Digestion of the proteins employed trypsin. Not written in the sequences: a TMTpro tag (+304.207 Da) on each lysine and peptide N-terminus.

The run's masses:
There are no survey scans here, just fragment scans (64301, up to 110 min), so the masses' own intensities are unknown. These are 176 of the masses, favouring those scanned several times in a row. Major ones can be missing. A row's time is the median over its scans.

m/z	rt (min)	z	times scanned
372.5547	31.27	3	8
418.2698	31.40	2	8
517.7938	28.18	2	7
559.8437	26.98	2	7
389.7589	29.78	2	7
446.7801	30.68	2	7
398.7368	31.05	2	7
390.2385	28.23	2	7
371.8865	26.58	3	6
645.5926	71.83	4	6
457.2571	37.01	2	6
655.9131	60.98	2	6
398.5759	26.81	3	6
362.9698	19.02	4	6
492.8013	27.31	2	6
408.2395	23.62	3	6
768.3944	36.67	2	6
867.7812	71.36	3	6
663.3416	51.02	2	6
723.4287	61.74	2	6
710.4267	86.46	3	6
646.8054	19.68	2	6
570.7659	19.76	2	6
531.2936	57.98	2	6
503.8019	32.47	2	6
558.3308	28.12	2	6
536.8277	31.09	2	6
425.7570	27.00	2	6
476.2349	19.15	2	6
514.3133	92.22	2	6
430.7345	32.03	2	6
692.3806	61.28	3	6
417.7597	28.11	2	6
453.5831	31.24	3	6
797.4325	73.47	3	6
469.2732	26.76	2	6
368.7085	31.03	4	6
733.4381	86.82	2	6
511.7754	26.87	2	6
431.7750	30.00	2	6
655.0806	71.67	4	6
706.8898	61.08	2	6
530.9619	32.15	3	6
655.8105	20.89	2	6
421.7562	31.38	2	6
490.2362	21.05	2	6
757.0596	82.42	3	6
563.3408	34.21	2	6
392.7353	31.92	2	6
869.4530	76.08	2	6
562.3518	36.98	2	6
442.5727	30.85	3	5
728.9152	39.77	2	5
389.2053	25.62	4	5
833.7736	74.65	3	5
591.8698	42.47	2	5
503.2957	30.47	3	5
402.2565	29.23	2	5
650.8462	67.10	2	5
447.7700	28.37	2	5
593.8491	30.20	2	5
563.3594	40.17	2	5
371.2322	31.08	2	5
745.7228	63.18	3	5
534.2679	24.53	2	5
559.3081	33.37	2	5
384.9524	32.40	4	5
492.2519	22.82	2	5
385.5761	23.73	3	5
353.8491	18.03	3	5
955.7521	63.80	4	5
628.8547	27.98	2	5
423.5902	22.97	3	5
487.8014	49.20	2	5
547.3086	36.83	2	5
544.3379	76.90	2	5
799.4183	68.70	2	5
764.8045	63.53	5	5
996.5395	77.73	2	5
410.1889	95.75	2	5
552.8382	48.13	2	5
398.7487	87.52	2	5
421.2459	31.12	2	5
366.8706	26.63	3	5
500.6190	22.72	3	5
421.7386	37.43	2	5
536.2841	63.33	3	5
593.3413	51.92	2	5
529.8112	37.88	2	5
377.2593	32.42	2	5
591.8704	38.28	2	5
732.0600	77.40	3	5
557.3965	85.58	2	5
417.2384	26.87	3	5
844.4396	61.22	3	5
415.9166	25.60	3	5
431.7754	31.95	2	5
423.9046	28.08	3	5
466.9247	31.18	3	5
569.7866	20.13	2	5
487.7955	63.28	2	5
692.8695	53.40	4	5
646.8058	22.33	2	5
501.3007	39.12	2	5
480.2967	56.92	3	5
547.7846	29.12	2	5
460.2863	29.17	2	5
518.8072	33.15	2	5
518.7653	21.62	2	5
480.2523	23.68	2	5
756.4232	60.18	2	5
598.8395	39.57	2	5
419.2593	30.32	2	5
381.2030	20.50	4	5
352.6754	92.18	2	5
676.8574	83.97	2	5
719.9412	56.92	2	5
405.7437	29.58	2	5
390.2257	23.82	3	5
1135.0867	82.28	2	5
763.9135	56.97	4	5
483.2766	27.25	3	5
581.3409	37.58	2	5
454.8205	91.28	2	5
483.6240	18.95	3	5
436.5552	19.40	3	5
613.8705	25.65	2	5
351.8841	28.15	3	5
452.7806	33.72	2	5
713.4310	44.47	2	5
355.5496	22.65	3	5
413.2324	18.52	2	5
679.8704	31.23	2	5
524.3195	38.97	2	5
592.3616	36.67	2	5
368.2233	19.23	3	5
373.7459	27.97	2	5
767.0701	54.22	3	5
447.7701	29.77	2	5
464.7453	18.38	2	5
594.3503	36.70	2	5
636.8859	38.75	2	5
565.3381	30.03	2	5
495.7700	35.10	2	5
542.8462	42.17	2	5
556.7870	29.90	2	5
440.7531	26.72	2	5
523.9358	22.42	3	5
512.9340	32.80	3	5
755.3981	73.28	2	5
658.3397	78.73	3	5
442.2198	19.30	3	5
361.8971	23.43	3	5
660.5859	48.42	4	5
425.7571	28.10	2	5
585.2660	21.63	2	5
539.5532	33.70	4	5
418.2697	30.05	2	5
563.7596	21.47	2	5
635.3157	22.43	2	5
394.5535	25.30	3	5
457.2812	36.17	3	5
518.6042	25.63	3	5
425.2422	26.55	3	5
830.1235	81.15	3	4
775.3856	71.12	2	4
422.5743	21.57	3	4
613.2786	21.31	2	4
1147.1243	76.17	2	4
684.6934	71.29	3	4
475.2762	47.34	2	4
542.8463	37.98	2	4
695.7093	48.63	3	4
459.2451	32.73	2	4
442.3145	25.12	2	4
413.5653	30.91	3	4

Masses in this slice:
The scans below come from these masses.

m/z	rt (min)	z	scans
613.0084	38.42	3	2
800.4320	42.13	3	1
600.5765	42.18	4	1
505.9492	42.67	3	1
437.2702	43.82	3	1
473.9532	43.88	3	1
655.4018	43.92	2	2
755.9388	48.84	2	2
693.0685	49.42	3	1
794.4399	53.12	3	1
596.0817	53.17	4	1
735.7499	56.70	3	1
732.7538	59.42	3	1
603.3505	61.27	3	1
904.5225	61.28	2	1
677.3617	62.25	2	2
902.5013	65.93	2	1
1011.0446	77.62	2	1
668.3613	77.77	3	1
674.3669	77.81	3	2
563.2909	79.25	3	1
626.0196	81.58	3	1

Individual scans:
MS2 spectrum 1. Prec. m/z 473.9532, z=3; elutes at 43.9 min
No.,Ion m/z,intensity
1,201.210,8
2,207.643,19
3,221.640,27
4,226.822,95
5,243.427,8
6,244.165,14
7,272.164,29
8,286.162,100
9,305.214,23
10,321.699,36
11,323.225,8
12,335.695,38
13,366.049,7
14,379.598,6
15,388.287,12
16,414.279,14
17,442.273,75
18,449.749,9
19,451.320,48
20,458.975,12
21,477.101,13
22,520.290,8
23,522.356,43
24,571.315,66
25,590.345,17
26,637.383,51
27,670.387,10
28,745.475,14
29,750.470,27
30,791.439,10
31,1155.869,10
Matches:
1. HEVLN(+0.98)AK (0.99)
Peak assignments: 221.640 = b_1^2, 286.162 = b_2^2, 305.214 = whole tag, 335.695 = b_3^2, 414.279 = a_1, 442.273 = b_1, 449.749 = b_5^2, 451.320 = y_1, 522.356 = y_2, 571.315 = b_2, 637.383 = y_3, 670.387 = b_3, 750.470 = y_4

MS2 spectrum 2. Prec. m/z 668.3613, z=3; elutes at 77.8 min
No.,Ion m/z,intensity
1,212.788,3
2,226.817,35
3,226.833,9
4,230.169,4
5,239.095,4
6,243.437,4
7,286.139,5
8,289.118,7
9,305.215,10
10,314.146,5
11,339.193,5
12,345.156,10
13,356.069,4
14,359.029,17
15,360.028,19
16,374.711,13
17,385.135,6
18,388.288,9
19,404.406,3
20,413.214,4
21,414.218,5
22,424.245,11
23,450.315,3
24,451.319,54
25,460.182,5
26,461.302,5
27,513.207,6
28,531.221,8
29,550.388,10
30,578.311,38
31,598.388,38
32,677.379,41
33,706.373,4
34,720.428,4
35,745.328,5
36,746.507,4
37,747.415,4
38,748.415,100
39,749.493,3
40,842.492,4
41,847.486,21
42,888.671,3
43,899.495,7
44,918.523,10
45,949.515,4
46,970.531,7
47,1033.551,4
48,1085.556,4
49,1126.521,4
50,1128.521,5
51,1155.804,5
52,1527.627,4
Matches:
1. TGDVAVADAD(-18.01)GFFK (0.85)
Peak assignments: 286.139 = DVA internal, 305.215 = whole tag, 451.319 = y_1, 578.311 = b_3, 598.388 = y_2, 677.379 = b_4, 748.415 = b_5, 847.486 = b_6, 899.495 = y_5, 918.523 = b_7, 970.531 = y_6, 1033.551 = b_8, 1085.556 = y_7

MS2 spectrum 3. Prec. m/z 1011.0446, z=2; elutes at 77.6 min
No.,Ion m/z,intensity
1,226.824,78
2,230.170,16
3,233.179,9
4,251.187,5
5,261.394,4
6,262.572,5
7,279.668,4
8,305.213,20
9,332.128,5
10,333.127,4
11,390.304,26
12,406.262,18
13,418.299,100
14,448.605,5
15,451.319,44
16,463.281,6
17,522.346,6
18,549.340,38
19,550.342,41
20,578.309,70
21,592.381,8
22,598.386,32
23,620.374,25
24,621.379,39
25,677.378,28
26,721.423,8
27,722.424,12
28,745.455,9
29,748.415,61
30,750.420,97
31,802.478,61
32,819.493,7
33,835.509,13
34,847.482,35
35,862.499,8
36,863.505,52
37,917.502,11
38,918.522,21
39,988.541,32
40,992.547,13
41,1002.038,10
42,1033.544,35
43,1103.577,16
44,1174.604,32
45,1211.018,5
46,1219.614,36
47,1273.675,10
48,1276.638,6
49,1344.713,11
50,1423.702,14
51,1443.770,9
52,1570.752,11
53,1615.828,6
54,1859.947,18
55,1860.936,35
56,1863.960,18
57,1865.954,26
Relative to scan 2, this peptide measures about 18.01 Da heavier. Shared peaks include scan 2's b_3, b_4, b_5, b_6, b_7, b_8, y_1 and y_2. Moved by the same mass: scan 2's y_5 to 917.502, y_6 to 988.541, y_7 to 1103.577.
Matches:
1. TGDVAVADADGFFK (0.99)
Peak assignments: 305.213 = whole tag, 406.262 = b_1, 451.319 = y_1, 463.281 = b_2, 578.309 = b_3, 598.386 = y_2, 677.378 = b_4, 745.455 = y_3, 748.415 = b_5, 802.478 = y_4, 819.493 = a_6, 847.482 = b_6, 917.502 = y_5, 918.522 = b_7, 988.541 = y_6, 1002.038 = prec-H2O^2, 1033.544 = b_8, 1103.577 = y_7, 1174.604 = y_8, 1219.614 = b_10, 1273.675 = y_9, 1276.638 = b_11, 1344.713 = y_10, 1423.702 = b_12, 1443.770 = y_11, 1615.828 = y_13

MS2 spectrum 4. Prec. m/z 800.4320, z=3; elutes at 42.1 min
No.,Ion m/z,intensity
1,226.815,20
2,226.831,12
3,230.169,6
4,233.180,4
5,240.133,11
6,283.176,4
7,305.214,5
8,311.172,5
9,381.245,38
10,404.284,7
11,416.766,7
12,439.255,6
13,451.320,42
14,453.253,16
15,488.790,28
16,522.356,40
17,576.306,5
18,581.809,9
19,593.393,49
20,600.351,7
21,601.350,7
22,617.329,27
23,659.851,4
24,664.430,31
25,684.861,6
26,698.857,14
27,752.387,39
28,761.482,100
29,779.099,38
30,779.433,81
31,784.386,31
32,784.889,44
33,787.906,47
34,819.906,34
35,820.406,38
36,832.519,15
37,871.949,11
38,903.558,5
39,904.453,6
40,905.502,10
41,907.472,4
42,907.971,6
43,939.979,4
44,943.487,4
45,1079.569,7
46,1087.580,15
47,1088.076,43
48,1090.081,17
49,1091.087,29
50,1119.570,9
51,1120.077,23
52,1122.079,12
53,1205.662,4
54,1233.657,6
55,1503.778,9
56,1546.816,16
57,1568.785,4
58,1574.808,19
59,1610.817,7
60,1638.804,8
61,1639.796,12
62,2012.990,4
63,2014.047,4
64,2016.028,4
Matches:
1. VTREDVM(+15.99)SSGGGAAPAAAK (0.99)
Peak assignments: 240.133 = AAP internal, 305.214 = whole tag, 311.172 = AAPA internal, 381.245 = y_5^2, 404.284 = b_1, 416.766 = y_6^2, 451.320 = y_1, 453.253 = b_5^2, 522.356 = y_2, 576.306 = b_7^2, 593.393 = y_3, 664.430 = y_4, 761.482 = y_5, 779.099 = prec-CH4SO^3, 779.433 = prec-CH4SO^3 13C, 784.386 = b_13^2, 784.889 = b_13^2 13C, 819.906 = b_14^2, 820.406 = b_14^2 13C, 832.519 = y_6, 903.558 = y_7, 905.502 = b_5, 1503.778 = b_13-CH4SO, 1574.808 = b_14-CH4SO, 1610.817 = a_14, 1638.804 = b_14, 1639.796 = b_14 13C

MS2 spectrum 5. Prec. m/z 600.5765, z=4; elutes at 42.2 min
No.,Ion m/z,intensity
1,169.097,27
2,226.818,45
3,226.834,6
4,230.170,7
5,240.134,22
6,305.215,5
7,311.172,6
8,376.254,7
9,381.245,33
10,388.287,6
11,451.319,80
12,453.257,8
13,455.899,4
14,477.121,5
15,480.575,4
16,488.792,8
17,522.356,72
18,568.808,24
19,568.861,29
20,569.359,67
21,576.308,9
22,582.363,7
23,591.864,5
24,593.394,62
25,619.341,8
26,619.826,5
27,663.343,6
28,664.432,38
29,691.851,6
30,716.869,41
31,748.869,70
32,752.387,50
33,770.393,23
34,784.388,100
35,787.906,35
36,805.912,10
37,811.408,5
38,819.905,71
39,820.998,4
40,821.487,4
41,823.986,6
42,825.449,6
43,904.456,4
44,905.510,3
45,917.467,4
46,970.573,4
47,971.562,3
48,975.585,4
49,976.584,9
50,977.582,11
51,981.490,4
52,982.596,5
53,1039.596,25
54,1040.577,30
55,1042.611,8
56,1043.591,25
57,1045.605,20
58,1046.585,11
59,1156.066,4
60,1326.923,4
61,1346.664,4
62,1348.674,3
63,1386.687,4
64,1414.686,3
The same neutral mass as scan 4, in a different charge state and at about the same time. The peaks in common include scan 4's b_7^2, b_13^2, b_14^2, y_1, y_2, y_3, y_4 and y_5^2.
Matches:
1. VTREDVM(+15.99)SSGGGAAPAAAK (0.99)
Peak assignments: 169.097 = AP internal, 240.134 = AAP internal, 305.215 = whole tag, 311.172 = AAPA internal, 381.245 = y_5^2, 451.319 = y_1, 453.257 = b_5^2, 522.356 = y_2, 576.308 = b_7^2, 593.394 = y_3, 619.826 = b_8^2, 663.343 = b_9^2, 664.432 = y_4, 691.851 = b_10^2, 748.869 = b_12^2, 784.388 = b_13^2, 811.408 = b_14-NH3^2, 819.905 = b_14^2, 905.510 = b_5

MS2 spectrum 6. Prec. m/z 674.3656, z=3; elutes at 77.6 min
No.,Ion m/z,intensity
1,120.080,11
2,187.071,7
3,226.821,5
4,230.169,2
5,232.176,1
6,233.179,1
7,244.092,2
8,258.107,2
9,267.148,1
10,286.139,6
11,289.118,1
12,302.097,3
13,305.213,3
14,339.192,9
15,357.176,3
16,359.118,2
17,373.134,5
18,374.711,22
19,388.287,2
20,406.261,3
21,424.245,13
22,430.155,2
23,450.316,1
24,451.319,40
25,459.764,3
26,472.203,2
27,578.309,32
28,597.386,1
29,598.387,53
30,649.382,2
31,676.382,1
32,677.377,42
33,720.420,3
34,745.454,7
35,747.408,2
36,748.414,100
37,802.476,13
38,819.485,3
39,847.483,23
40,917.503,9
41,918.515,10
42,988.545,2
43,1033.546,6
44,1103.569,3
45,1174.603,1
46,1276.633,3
Same neutral mass as scan 3, in a different charge state and at about the same time. Shared peaks include scan 3's y_1, y_2, y_3, y_4, y_5, y_6, y_7 and y_8.
Matches:
1. TGDVAVADADGFFK (0.99)
Peak assignments: 120.080 = Imm-F, 187.071 = AD internal, 244.092 = ADG internal, 258.107 = ADA internal, 286.139 = DVA internal, 302.097 = DAD internal, 305.213 = whole tag, 357.176 = AVAD internal, 359.118 = DADG internal, 373.134 = ADAD internal, 406.261 = b_1, 451.319 = y_1, 578.309 = b_3, 598.387 = y_2, 649.382 = a_4, 677.377 = b_4, 720.420 = a_5, 745.454 = y_3, 748.414 = b_5, 802.476 = y_4, 819.485 = a_6, 847.483 = b_6, 917.503 = y_5, 918.515 = b_7, 988.545 = y_6, 1033.546 = b_8, 1103.569 = y_7, 1174.603 = y_8, 1276.633 = b_11

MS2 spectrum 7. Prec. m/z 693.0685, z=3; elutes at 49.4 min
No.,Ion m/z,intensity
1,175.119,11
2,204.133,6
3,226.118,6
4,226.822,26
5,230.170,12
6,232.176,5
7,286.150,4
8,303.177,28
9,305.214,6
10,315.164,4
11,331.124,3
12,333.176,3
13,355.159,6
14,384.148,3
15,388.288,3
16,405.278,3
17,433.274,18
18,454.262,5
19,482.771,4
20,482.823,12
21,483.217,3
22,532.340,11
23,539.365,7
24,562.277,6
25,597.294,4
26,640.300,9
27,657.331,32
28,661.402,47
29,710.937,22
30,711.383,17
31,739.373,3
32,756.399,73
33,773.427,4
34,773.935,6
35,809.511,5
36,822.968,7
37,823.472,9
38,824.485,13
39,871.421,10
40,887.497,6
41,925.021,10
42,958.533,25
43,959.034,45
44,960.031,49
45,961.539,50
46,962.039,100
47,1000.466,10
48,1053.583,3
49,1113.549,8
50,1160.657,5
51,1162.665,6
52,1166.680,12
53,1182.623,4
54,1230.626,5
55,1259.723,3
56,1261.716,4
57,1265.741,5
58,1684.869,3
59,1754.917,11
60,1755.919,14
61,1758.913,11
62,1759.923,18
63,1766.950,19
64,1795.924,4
Matches:
1. QVKIEDVPQEQR (0.99)
Peak assignments: 175.119 = y_1, 286.150 = y_2-NH3, 303.177 = y_2, 305.214 = whole tag, 355.159 = PQE internal, 405.278 = a_1, 433.274 = b_1, 482.823 = b_3^2, 483.217 = PQEQ internal, 532.340 = b_2, 539.365 = b_4^2, 640.300 = y_5-NH3, 657.331 = y_5, 661.402 = b_6^2, 710.937 = b_7^2, 739.373 = y_6-NH3, 756.399 = y_6, 773.427 = y_10^2, 773.935 = y_10^2 13C, 822.968 = y_11^2, 823.472 = y_11^2 13C, 871.421 = y_7, 1000.466 = y_8, 1113.549 = y_9

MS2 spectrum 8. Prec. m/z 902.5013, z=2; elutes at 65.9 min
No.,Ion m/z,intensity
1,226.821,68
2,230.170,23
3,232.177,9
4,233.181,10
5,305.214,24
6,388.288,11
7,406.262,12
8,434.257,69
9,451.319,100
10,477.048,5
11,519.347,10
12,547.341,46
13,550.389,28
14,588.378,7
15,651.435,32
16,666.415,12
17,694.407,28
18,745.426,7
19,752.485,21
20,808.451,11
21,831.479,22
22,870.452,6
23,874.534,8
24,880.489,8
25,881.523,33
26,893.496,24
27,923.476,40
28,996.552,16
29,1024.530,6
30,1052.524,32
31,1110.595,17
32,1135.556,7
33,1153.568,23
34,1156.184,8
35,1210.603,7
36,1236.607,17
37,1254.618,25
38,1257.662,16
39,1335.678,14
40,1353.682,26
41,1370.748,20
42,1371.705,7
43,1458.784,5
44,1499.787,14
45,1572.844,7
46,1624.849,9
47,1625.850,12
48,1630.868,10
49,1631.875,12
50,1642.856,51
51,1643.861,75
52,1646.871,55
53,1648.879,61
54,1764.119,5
Matches:
1. ELFNDETTVK (0.99)
Peak assignments: 305.214 = whole tag, 406.262 = a_1, 434.257 = b_1, 451.319 = y_1, 519.347 = a_2, 547.341 = b_2, 550.389 = y_2, 651.435 = y_3, 666.415 = a_3, 694.407 = b_3, 752.485 = y_4, 808.451 = b_4, 881.523 = y_5, 893.496 = prec-H2O^2, 923.476 = b_5, 996.552 = y_6, 1024.530 = a_6, 1052.524 = b_6, 1110.595 = y_7, 1135.556 = b_7-H2O, 1153.568 = b_7, 1236.607 = b_8-H2O, 1254.618 = b_8, 1257.662 = y_8, 1335.678 = b_9-H2O, 1353.682 = b_9, 1370.748 = y_9

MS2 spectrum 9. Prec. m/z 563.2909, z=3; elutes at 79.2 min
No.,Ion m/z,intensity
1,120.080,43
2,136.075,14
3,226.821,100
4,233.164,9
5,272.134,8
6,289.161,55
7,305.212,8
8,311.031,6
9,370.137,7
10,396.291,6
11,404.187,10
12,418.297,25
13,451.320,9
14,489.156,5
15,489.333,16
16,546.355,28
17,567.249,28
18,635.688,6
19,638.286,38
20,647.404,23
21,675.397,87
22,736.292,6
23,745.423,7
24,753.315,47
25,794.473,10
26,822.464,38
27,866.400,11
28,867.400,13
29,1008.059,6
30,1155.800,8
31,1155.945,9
Matches:
1. LAGEFLDAYN(+0.98)NR (0.99)
Peak assignments: 120.080 = Imm-F, 136.075 = Imm-Y, 272.134 = y_2-NH3, 289.161 = y_2, 305.212 = whole tag, 404.187 = y_3, 418.297 = b_1, 489.333 = b_2, 546.355 = b_3, 567.249 = y_4, 638.286 = y_5, 647.404 = a_4, 675.397 = b_4, 736.292 = y_6-NH3, 753.315 = y_6, 794.473 = a_5, 822.464 = b_5, 866.400 = y_7

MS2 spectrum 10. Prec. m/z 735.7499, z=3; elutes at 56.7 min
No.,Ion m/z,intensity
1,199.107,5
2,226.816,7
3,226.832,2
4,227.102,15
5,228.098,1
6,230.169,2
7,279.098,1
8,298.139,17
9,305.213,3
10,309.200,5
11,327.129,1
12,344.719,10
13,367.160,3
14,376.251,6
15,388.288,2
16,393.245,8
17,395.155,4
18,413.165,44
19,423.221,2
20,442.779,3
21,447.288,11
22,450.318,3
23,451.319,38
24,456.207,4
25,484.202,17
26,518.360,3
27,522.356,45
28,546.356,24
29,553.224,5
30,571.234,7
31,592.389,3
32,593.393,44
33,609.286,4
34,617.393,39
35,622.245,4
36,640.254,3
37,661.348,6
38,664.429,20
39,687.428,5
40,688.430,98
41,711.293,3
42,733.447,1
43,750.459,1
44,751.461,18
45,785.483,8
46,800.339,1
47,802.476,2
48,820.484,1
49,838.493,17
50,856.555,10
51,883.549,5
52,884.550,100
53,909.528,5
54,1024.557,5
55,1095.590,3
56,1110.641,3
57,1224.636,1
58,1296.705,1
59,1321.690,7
Matches:
1. AAVAAPVPEADASSAAAK (0.99)
Peak assignments: 199.107 = PE-CO internal, 227.102 = PE internal, 298.139 = PEA internal, 305.213 = whole tag, 376.251 = b_1, 413.165 = PEAD internal, 423.221 = PVPE internal, 447.288 = b_2, 451.319 = y_1, 484.202 = PEADA internal, 518.360 = a_3, 522.356 = y_2, 546.356 = b_3, 571.234 = PEADAS internal, 593.393 = y_3, 609.286 = PVPEAD internal, 617.393 = b_4, 661.348 = y_11^2, 664.429 = y_4, 688.430 = b_5, 733.447 = y_5-H2O, 751.461 = y_5, 785.483 = b_6, 820.484 = y_6-H2O, 838.493 = y_6, 856.555 = a_7, 884.550 = b_7, 909.528 = y_7, 1024.557 = y_8, 1095.590 = y_9, 1110.641 = b_9, 1224.636 = y_10, 1296.705 = b_11, 1321.690 = y_11

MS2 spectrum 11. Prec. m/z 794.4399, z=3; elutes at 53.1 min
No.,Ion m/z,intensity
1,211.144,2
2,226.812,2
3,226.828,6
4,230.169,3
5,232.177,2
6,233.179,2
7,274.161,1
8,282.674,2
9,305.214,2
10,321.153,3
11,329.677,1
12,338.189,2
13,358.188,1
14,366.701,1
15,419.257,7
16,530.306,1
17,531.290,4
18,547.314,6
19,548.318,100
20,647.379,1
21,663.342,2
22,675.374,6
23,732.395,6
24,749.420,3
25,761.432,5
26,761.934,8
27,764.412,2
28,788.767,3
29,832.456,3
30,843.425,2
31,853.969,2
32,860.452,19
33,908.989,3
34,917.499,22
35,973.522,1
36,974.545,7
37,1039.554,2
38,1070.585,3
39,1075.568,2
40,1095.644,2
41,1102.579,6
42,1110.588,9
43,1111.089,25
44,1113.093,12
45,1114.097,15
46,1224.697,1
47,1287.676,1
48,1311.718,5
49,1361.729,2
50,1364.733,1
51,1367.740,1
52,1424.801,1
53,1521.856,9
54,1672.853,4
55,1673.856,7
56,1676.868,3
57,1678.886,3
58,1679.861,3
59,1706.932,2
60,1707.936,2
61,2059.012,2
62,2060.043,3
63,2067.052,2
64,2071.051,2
Matches:
1. NQQGQPISEKDPLYR (0.99)
Peak assignments: 211.144 = PI internal, 305.214 = whole tag, 321.153 = y_2-NH3, 419.257 = b_1, 530.306 = y_4-H2O, 531.290 = y_4-NH3, 547.314 = b_2, 548.318 = y_4, 647.379 = a_3, 663.342 = y_5, 675.374 = b_3, 732.395 = b_4, 761.432 = y_10^2, 761.934 = y_10^2 13C, 764.412 = SEKD internal, 788.767 = prec-NH3^3, 832.456 = a_5, 843.425 = b_5-NH3, 853.969 = y_12^2, 860.452 = b_5, 908.989 = b_11-NH3^2, 917.499 = b_11^2, 973.522 = y_14-NH3^2, 974.545 = PISEKD internal, 1070.585 = b_7, 1095.644 = y_6, 1224.697 = y_7, 1311.718 = y_8, 1424.801 = y_9, 1521.856 = y_10, 1706.932 = y_12, 1707.936 = y_12 13C

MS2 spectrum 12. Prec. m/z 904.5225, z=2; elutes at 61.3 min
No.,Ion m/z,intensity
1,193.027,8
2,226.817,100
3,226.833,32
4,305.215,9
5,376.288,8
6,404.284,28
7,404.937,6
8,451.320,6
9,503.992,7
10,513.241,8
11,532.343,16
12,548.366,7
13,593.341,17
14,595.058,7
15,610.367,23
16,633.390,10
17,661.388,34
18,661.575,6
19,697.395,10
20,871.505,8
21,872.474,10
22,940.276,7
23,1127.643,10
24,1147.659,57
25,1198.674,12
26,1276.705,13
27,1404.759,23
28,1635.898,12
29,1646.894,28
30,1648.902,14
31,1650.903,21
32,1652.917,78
Matches:
1. VQEPLAANAPPQLR (0.90)
Peak assignments: 305.215 = whole tag, 376.288 = a_1, 404.284 = b_1, 532.343 = b_2, 593.341 = y_5-NH3, 610.367 = y_5, 633.390 = a_3, 661.388 = b_3, 1127.643 = b_8, 1147.659 = y_11, 1198.674 = b_9, 1276.705 = y_12, 1404.759 = y_13

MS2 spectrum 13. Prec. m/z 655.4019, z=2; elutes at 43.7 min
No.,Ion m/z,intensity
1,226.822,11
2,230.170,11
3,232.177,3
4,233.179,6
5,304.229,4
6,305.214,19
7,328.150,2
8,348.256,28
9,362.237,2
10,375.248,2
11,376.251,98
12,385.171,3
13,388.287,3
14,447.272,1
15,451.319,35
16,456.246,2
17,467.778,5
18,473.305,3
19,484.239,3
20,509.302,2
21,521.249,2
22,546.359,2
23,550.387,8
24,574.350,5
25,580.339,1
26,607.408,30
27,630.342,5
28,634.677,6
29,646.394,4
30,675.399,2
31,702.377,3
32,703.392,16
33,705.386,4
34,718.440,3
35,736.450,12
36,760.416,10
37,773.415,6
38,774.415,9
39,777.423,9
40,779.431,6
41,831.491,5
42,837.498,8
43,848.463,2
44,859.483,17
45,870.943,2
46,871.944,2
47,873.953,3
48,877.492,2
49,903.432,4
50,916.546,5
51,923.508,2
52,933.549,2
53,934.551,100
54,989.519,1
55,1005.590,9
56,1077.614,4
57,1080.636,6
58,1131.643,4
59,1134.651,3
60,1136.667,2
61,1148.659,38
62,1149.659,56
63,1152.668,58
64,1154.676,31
Matches:
1. APTEGVK (0.99)
Peak assignments: 305.214 = whole tag, 328.150 = PTE internal, 348.256 = a_1, 376.251 = b_1, 385.171 = PTEG internal, 451.319 = y_1, 467.778 = y_6^2, 473.305 = b_2, 484.239 = PTEGV internal, 546.359 = a_3, 550.387 = y_2, 574.350 = b_3, 607.408 = y_3, 646.394 = prec-H2O^2, 675.399 = a_4, 703.392 = b_4, 718.440 = y_4-H2O, 736.450 = y_4, 760.416 = b_5, 831.491 = a_6, 837.498 = y_5, 859.483 = b_6, 916.546 = y_6-H2O, 934.551 = y_6

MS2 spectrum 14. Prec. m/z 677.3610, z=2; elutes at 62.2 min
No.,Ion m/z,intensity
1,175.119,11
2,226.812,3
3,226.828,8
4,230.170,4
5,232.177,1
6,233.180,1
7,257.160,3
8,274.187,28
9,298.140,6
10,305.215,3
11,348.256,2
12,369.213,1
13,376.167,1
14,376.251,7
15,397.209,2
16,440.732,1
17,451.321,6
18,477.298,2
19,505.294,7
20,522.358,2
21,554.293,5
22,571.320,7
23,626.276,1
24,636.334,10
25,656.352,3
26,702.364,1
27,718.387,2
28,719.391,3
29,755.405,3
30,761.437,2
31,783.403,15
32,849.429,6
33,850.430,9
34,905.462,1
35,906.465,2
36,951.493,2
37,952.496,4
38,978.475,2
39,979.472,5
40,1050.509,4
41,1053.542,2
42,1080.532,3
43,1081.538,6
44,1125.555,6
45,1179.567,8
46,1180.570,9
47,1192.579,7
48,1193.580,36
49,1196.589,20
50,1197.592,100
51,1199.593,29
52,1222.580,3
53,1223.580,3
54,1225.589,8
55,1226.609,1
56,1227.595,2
Matches:
1. AEMFPAQ(+0.98)VR (0.99)
Peak assignments: 175.119 = y_1, 257.160 = y_2-NH3, 274.187 = y_2, 298.140 = PAQ(+0.98) internal, 305.215 = whole tag, 348.256 = a_1, 376.167 = MFP internal, 376.251 = b_1, 397.209 = PAQ(+0.98)V internal, 477.298 = a_2, 505.294 = b_2, 554.293 = y_5-NH3, 571.320 = y_5, 636.334 = b_3, 718.387 = y_6, 755.405 = a_4, 783.403 = b_4, 849.429 = y_7, 951.493 = b_6, 978.475 = y_8, 1080.532 = b_7

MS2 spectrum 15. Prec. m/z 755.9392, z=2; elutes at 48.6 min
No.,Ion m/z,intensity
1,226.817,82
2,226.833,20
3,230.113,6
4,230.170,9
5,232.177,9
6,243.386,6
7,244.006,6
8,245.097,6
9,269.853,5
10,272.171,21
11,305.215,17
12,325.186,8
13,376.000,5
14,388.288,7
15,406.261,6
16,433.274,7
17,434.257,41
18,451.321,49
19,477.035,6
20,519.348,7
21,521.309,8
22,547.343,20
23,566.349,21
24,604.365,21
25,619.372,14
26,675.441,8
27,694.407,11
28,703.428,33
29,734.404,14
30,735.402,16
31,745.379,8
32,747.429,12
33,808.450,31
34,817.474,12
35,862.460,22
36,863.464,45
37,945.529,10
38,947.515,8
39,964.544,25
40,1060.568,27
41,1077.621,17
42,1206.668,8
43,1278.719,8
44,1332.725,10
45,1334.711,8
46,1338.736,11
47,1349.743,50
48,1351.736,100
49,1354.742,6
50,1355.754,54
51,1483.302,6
Matches:
1. ELGVNQDK (0.99)
Peak assignments: 305.215 = whole tag, 406.261 = a_1, 434.257 = b_1, 451.321 = y_1, 519.348 = a_2, 547.343 = b_2, 566.349 = y_2, 604.365 = b_3, 675.441 = a_4, 694.407 = y_3, 703.428 = b_4, 747.429 = prec-NH3^2, 808.450 = y_4, 817.474 = b_5, 945.529 = b_6, 947.515 = y_6-NH3, 964.544 = y_6, 1060.568 = b_7, 1077.621 = y_7

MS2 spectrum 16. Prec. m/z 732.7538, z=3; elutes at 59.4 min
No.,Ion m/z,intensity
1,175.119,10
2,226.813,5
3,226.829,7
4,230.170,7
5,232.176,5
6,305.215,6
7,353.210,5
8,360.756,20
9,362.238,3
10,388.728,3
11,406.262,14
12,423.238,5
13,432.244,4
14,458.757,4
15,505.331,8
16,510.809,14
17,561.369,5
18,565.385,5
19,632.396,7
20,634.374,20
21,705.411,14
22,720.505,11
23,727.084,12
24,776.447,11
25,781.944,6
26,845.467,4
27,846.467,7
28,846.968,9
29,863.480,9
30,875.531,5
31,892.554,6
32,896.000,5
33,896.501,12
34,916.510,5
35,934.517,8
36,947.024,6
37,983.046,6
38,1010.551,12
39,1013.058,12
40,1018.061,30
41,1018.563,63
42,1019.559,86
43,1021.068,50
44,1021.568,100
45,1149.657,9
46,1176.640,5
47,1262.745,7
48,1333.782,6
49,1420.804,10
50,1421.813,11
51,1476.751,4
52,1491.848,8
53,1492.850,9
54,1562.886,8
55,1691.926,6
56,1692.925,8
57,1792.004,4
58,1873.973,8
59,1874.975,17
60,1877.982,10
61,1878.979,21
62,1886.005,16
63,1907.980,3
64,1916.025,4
Matches:
1. TVEAASALEQGDLKR (0.99)
Peak assignments: 175.119 = y_1, 305.215 = whole tag, 360.756 = y_3^2, 406.262 = b_1, 505.331 = b_2, 510.809 = y_6^2, 634.374 = b_3, 705.411 = b_4, 720.505 = y_3, 727.084 = prec-NH3^3, 776.447 = b_5, 781.944 = y_12^2, 845.467 = b_6-H2O, 846.467 = y_13^2, 846.968 = y_13^2 13C, 863.480 = b_6, 875.531 = y_5-NH3, 892.554 = y_5, 896.000 = y_14^2, 916.510 = b_7-H2O, 934.517 = b_7, 1149.657 = y_7, 1176.640 = b_9, 1262.745 = y_8, 1333.782 = y_9, 1420.804 = y_10, 1421.813 = y_10 13C, 1476.751 = b_12, 1491.848 = y_11, 1492.850 = y_11 13C, 1562.886 = y_12, 1691.926 = y_13, 1692.925 = y_13 13C

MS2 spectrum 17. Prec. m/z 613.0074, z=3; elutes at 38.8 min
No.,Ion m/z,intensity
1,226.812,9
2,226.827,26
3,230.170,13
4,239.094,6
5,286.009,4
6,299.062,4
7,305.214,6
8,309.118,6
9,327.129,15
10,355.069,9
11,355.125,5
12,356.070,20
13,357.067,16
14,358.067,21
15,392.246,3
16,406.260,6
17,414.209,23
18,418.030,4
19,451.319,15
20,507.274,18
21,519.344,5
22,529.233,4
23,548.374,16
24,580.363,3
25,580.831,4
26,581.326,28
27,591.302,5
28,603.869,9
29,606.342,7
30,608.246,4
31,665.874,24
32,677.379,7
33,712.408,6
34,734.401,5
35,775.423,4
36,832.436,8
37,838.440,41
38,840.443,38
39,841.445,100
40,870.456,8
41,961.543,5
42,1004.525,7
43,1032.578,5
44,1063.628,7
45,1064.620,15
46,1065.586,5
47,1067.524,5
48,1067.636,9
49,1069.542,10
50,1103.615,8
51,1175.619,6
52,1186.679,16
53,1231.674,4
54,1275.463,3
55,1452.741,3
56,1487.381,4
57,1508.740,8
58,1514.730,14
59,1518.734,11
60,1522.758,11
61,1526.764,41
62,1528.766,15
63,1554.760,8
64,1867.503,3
Matches:
1. SDVQAAKDD(-18.01)AAR (0.35)
Peak assignments: 305.214 = whole tag, 392.246 = b_1, 414.209 = y_4, 507.274 = b_2, 529.233 = y_5, 606.342 = b_3, 665.874 = y_10^2, 712.408 = b_8^2, 734.401 = b_4, 961.543 = y_6, 1032.578 = y_7, 1103.615 = y_8, 1231.674 = y_9

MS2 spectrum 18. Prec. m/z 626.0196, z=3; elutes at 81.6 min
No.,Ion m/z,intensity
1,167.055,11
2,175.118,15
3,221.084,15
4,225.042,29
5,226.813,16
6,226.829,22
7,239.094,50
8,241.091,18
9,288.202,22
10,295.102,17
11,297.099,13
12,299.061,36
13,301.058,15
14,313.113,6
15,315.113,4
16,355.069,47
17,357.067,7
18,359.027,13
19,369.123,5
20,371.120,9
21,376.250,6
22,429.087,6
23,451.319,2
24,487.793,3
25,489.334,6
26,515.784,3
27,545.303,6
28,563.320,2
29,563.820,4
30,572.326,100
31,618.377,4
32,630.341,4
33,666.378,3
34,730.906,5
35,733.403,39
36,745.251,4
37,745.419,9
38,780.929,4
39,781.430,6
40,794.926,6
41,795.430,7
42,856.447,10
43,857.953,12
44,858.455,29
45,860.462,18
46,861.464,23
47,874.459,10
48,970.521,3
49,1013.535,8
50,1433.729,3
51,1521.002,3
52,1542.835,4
Matches:
1. ALEDIRESIQELR (0.99)
Peak assignments: 175.118 = y_1, 288.202 = y_2, 376.250 = b_1, 489.334 = b_2, 515.784 = y_8^2, 545.303 = y_4, 563.320 = y_9-H2O^2, 572.326 = y_9^2, 618.377 = b_3, 666.378 = b_9^2, 733.403 = b_4, 745.419 = y_6, 794.926 = b_11^2, 795.430 = b_11^2 13C, 856.447 = y_7-H2O, 874.459 = y_7, 1013.535 = y_8-NH3

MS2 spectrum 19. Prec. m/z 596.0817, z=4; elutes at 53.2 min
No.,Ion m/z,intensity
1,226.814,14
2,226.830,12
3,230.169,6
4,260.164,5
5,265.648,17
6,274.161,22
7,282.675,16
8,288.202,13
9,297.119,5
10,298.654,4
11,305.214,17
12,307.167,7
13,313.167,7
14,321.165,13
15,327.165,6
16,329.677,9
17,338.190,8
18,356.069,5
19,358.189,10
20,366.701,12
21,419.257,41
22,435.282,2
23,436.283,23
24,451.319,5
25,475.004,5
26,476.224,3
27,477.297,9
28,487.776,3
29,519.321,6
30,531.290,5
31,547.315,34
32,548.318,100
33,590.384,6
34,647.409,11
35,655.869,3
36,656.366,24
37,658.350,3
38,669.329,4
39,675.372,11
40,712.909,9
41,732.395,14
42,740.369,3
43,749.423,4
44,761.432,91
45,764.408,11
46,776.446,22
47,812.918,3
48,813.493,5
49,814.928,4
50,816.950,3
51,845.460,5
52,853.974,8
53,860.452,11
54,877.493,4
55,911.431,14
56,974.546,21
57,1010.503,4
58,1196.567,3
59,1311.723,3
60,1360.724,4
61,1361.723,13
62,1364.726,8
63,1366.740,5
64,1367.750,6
The same neutral mass as scan 11, at another charge and at about the same time. Recurring here: scan 11's b_2, b_3, b_4, b_5, y_4, y_8, y_10^2 and y_12^2.
Matches:
1. NQQGQPISEKDPLYR (0.99)
Peak assignments: 305.214 = whole tag, 419.257 = b_1, 519.321 = a_2, 531.290 = y_4-NH3, 547.315 = b_2, 548.318 = y_4, 656.366 = y_8^2, 658.350 = b_3-NH3, 675.372 = b_3, 712.909 = y_9^2, 732.395 = b_4, 761.432 = y_10^2, 764.408 = SEKD internal, 816.950 = y_11-NH3^2, 845.460 = y_12-NH3^2, 853.974 = y_12^2, 860.452 = b_5, 974.546 = PISEKD internal, 1311.723 = y_8

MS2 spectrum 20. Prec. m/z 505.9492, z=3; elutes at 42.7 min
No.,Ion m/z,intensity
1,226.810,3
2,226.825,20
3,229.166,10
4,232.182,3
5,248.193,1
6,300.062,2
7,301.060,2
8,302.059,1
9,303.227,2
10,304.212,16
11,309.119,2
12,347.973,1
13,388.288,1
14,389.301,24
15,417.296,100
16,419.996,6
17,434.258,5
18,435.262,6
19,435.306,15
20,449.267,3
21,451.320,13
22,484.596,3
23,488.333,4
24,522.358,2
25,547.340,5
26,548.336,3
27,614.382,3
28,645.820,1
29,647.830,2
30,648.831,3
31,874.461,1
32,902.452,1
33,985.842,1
Matches: unknown

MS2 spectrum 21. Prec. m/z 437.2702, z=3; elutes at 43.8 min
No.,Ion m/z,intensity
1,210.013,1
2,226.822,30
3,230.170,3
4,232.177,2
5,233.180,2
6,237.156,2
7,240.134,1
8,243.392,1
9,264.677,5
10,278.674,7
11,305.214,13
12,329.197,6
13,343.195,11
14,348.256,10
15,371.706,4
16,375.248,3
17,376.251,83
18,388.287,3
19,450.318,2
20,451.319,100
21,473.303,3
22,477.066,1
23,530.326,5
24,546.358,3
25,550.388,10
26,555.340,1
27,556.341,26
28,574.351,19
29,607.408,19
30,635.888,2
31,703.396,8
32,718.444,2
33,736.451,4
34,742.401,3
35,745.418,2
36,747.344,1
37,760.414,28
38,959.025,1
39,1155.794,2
The same neutral mass as scan 13, in a different charge state and at about the same time. The peaks in common include scan 13's b_2, b_3, b_4, b_5, y_1, y_2, y_3 and y_4.
Matches:
1. APTEGVK (0.99)
Peak assignments: 305.214 = whole tag, 348.256 = a_1, 376.251 = b_1, 451.319 = y_1, 473.303 = b_2, 546.358 = a_3, 550.388 = y_2, 556.341 = b_3-H2O, 574.351 = b_3, 607.408 = y_3, 703.396 = b_4, 718.444 = y_4-H2O, 736.451 = y_4, 742.401 = b_5-H2O, 760.414 = b_5

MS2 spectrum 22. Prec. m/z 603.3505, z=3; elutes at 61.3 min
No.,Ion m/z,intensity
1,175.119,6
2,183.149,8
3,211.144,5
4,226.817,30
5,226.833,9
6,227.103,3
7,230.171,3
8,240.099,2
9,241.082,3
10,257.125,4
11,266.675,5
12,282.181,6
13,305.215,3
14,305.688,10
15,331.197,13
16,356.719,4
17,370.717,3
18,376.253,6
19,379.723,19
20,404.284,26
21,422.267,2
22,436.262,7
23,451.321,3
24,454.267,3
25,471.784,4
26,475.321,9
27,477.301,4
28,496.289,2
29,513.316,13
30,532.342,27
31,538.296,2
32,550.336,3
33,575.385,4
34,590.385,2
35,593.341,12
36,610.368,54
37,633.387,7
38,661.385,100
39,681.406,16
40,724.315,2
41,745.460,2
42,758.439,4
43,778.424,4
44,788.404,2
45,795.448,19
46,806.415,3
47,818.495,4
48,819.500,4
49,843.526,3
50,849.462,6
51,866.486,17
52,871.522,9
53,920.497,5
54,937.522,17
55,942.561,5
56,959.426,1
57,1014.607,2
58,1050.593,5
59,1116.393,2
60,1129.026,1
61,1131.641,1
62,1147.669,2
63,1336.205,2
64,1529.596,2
The same neutral mass as scan 12, in a different charge state and at about the same time. The peaks in common include scan 12's b_1, b_2, b_3, y_5 and y_11.
Matches:
1. VQEPLAANAPPQLR (0.99)
Peak assignments: 175.119 = y_1, 183.149 = PL-CO internal, 211.144 = PL internal, 227.103 = EP internal, 257.125 = AAN internal, 282.181 = PLA internal, 305.215 = whole tag, 305.688 = y_5^2, 404.284 = b_1, 496.289 = y_4-NH3, 513.316 = y_4, 532.342 = b_2, 538.296 = PLAANA internal, 593.341 = y_5-NH3, 610.368 = y_5, 633.387 = a_3, 661.385 = b_3, 681.406 = y_6, 758.439 = b_4, 778.424 = y_7-NH3, 795.448 = y_7, 843.526 = a_5, 849.462 = y_8-NH3, 866.486 = y_8, 871.522 = b_5, 920.497 = y_9-NH3, 937.522 = y_9, 942.561 = b_6, 1147.669 = y_11

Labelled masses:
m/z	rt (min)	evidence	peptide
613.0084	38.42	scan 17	SDVQAAKDD(-18.01)AAR (only a guess)
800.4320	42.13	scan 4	VTREDVM(+15.99)SSGGGAAPAAAK
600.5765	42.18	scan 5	VTREDVM(+15.99)SSGGGAAPAAAK
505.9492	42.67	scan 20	not assigned
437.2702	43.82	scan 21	APTEGVK
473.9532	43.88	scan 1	HEVLN(+0.98)AK
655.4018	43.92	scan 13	APTEGVK
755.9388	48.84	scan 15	ELGVNQDK
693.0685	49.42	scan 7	QVKIEDVPQEQR
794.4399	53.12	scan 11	NQQGQPISEKDPLYR
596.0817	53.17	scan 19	NQQGQPISEKDPLYR
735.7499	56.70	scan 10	AAVAAPVPEADASSAAAK
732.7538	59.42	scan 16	TVEAASALEQGDLKR
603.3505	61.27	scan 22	VQEPLAANAPPQLR
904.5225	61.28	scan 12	VQEPLAANAPPQLR
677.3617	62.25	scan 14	AEMFPAQ(+0.98)VR
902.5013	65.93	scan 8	ELFNDETTVK
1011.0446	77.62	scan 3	TGDVAVADADGFFK
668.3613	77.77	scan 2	TGDVAVADAD(-18.01)GFFK
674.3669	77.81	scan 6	TGDVAVADADGFFK
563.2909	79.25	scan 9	LAGEFLDAYN(+0.98)NR
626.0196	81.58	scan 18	ALEDIRESIQELR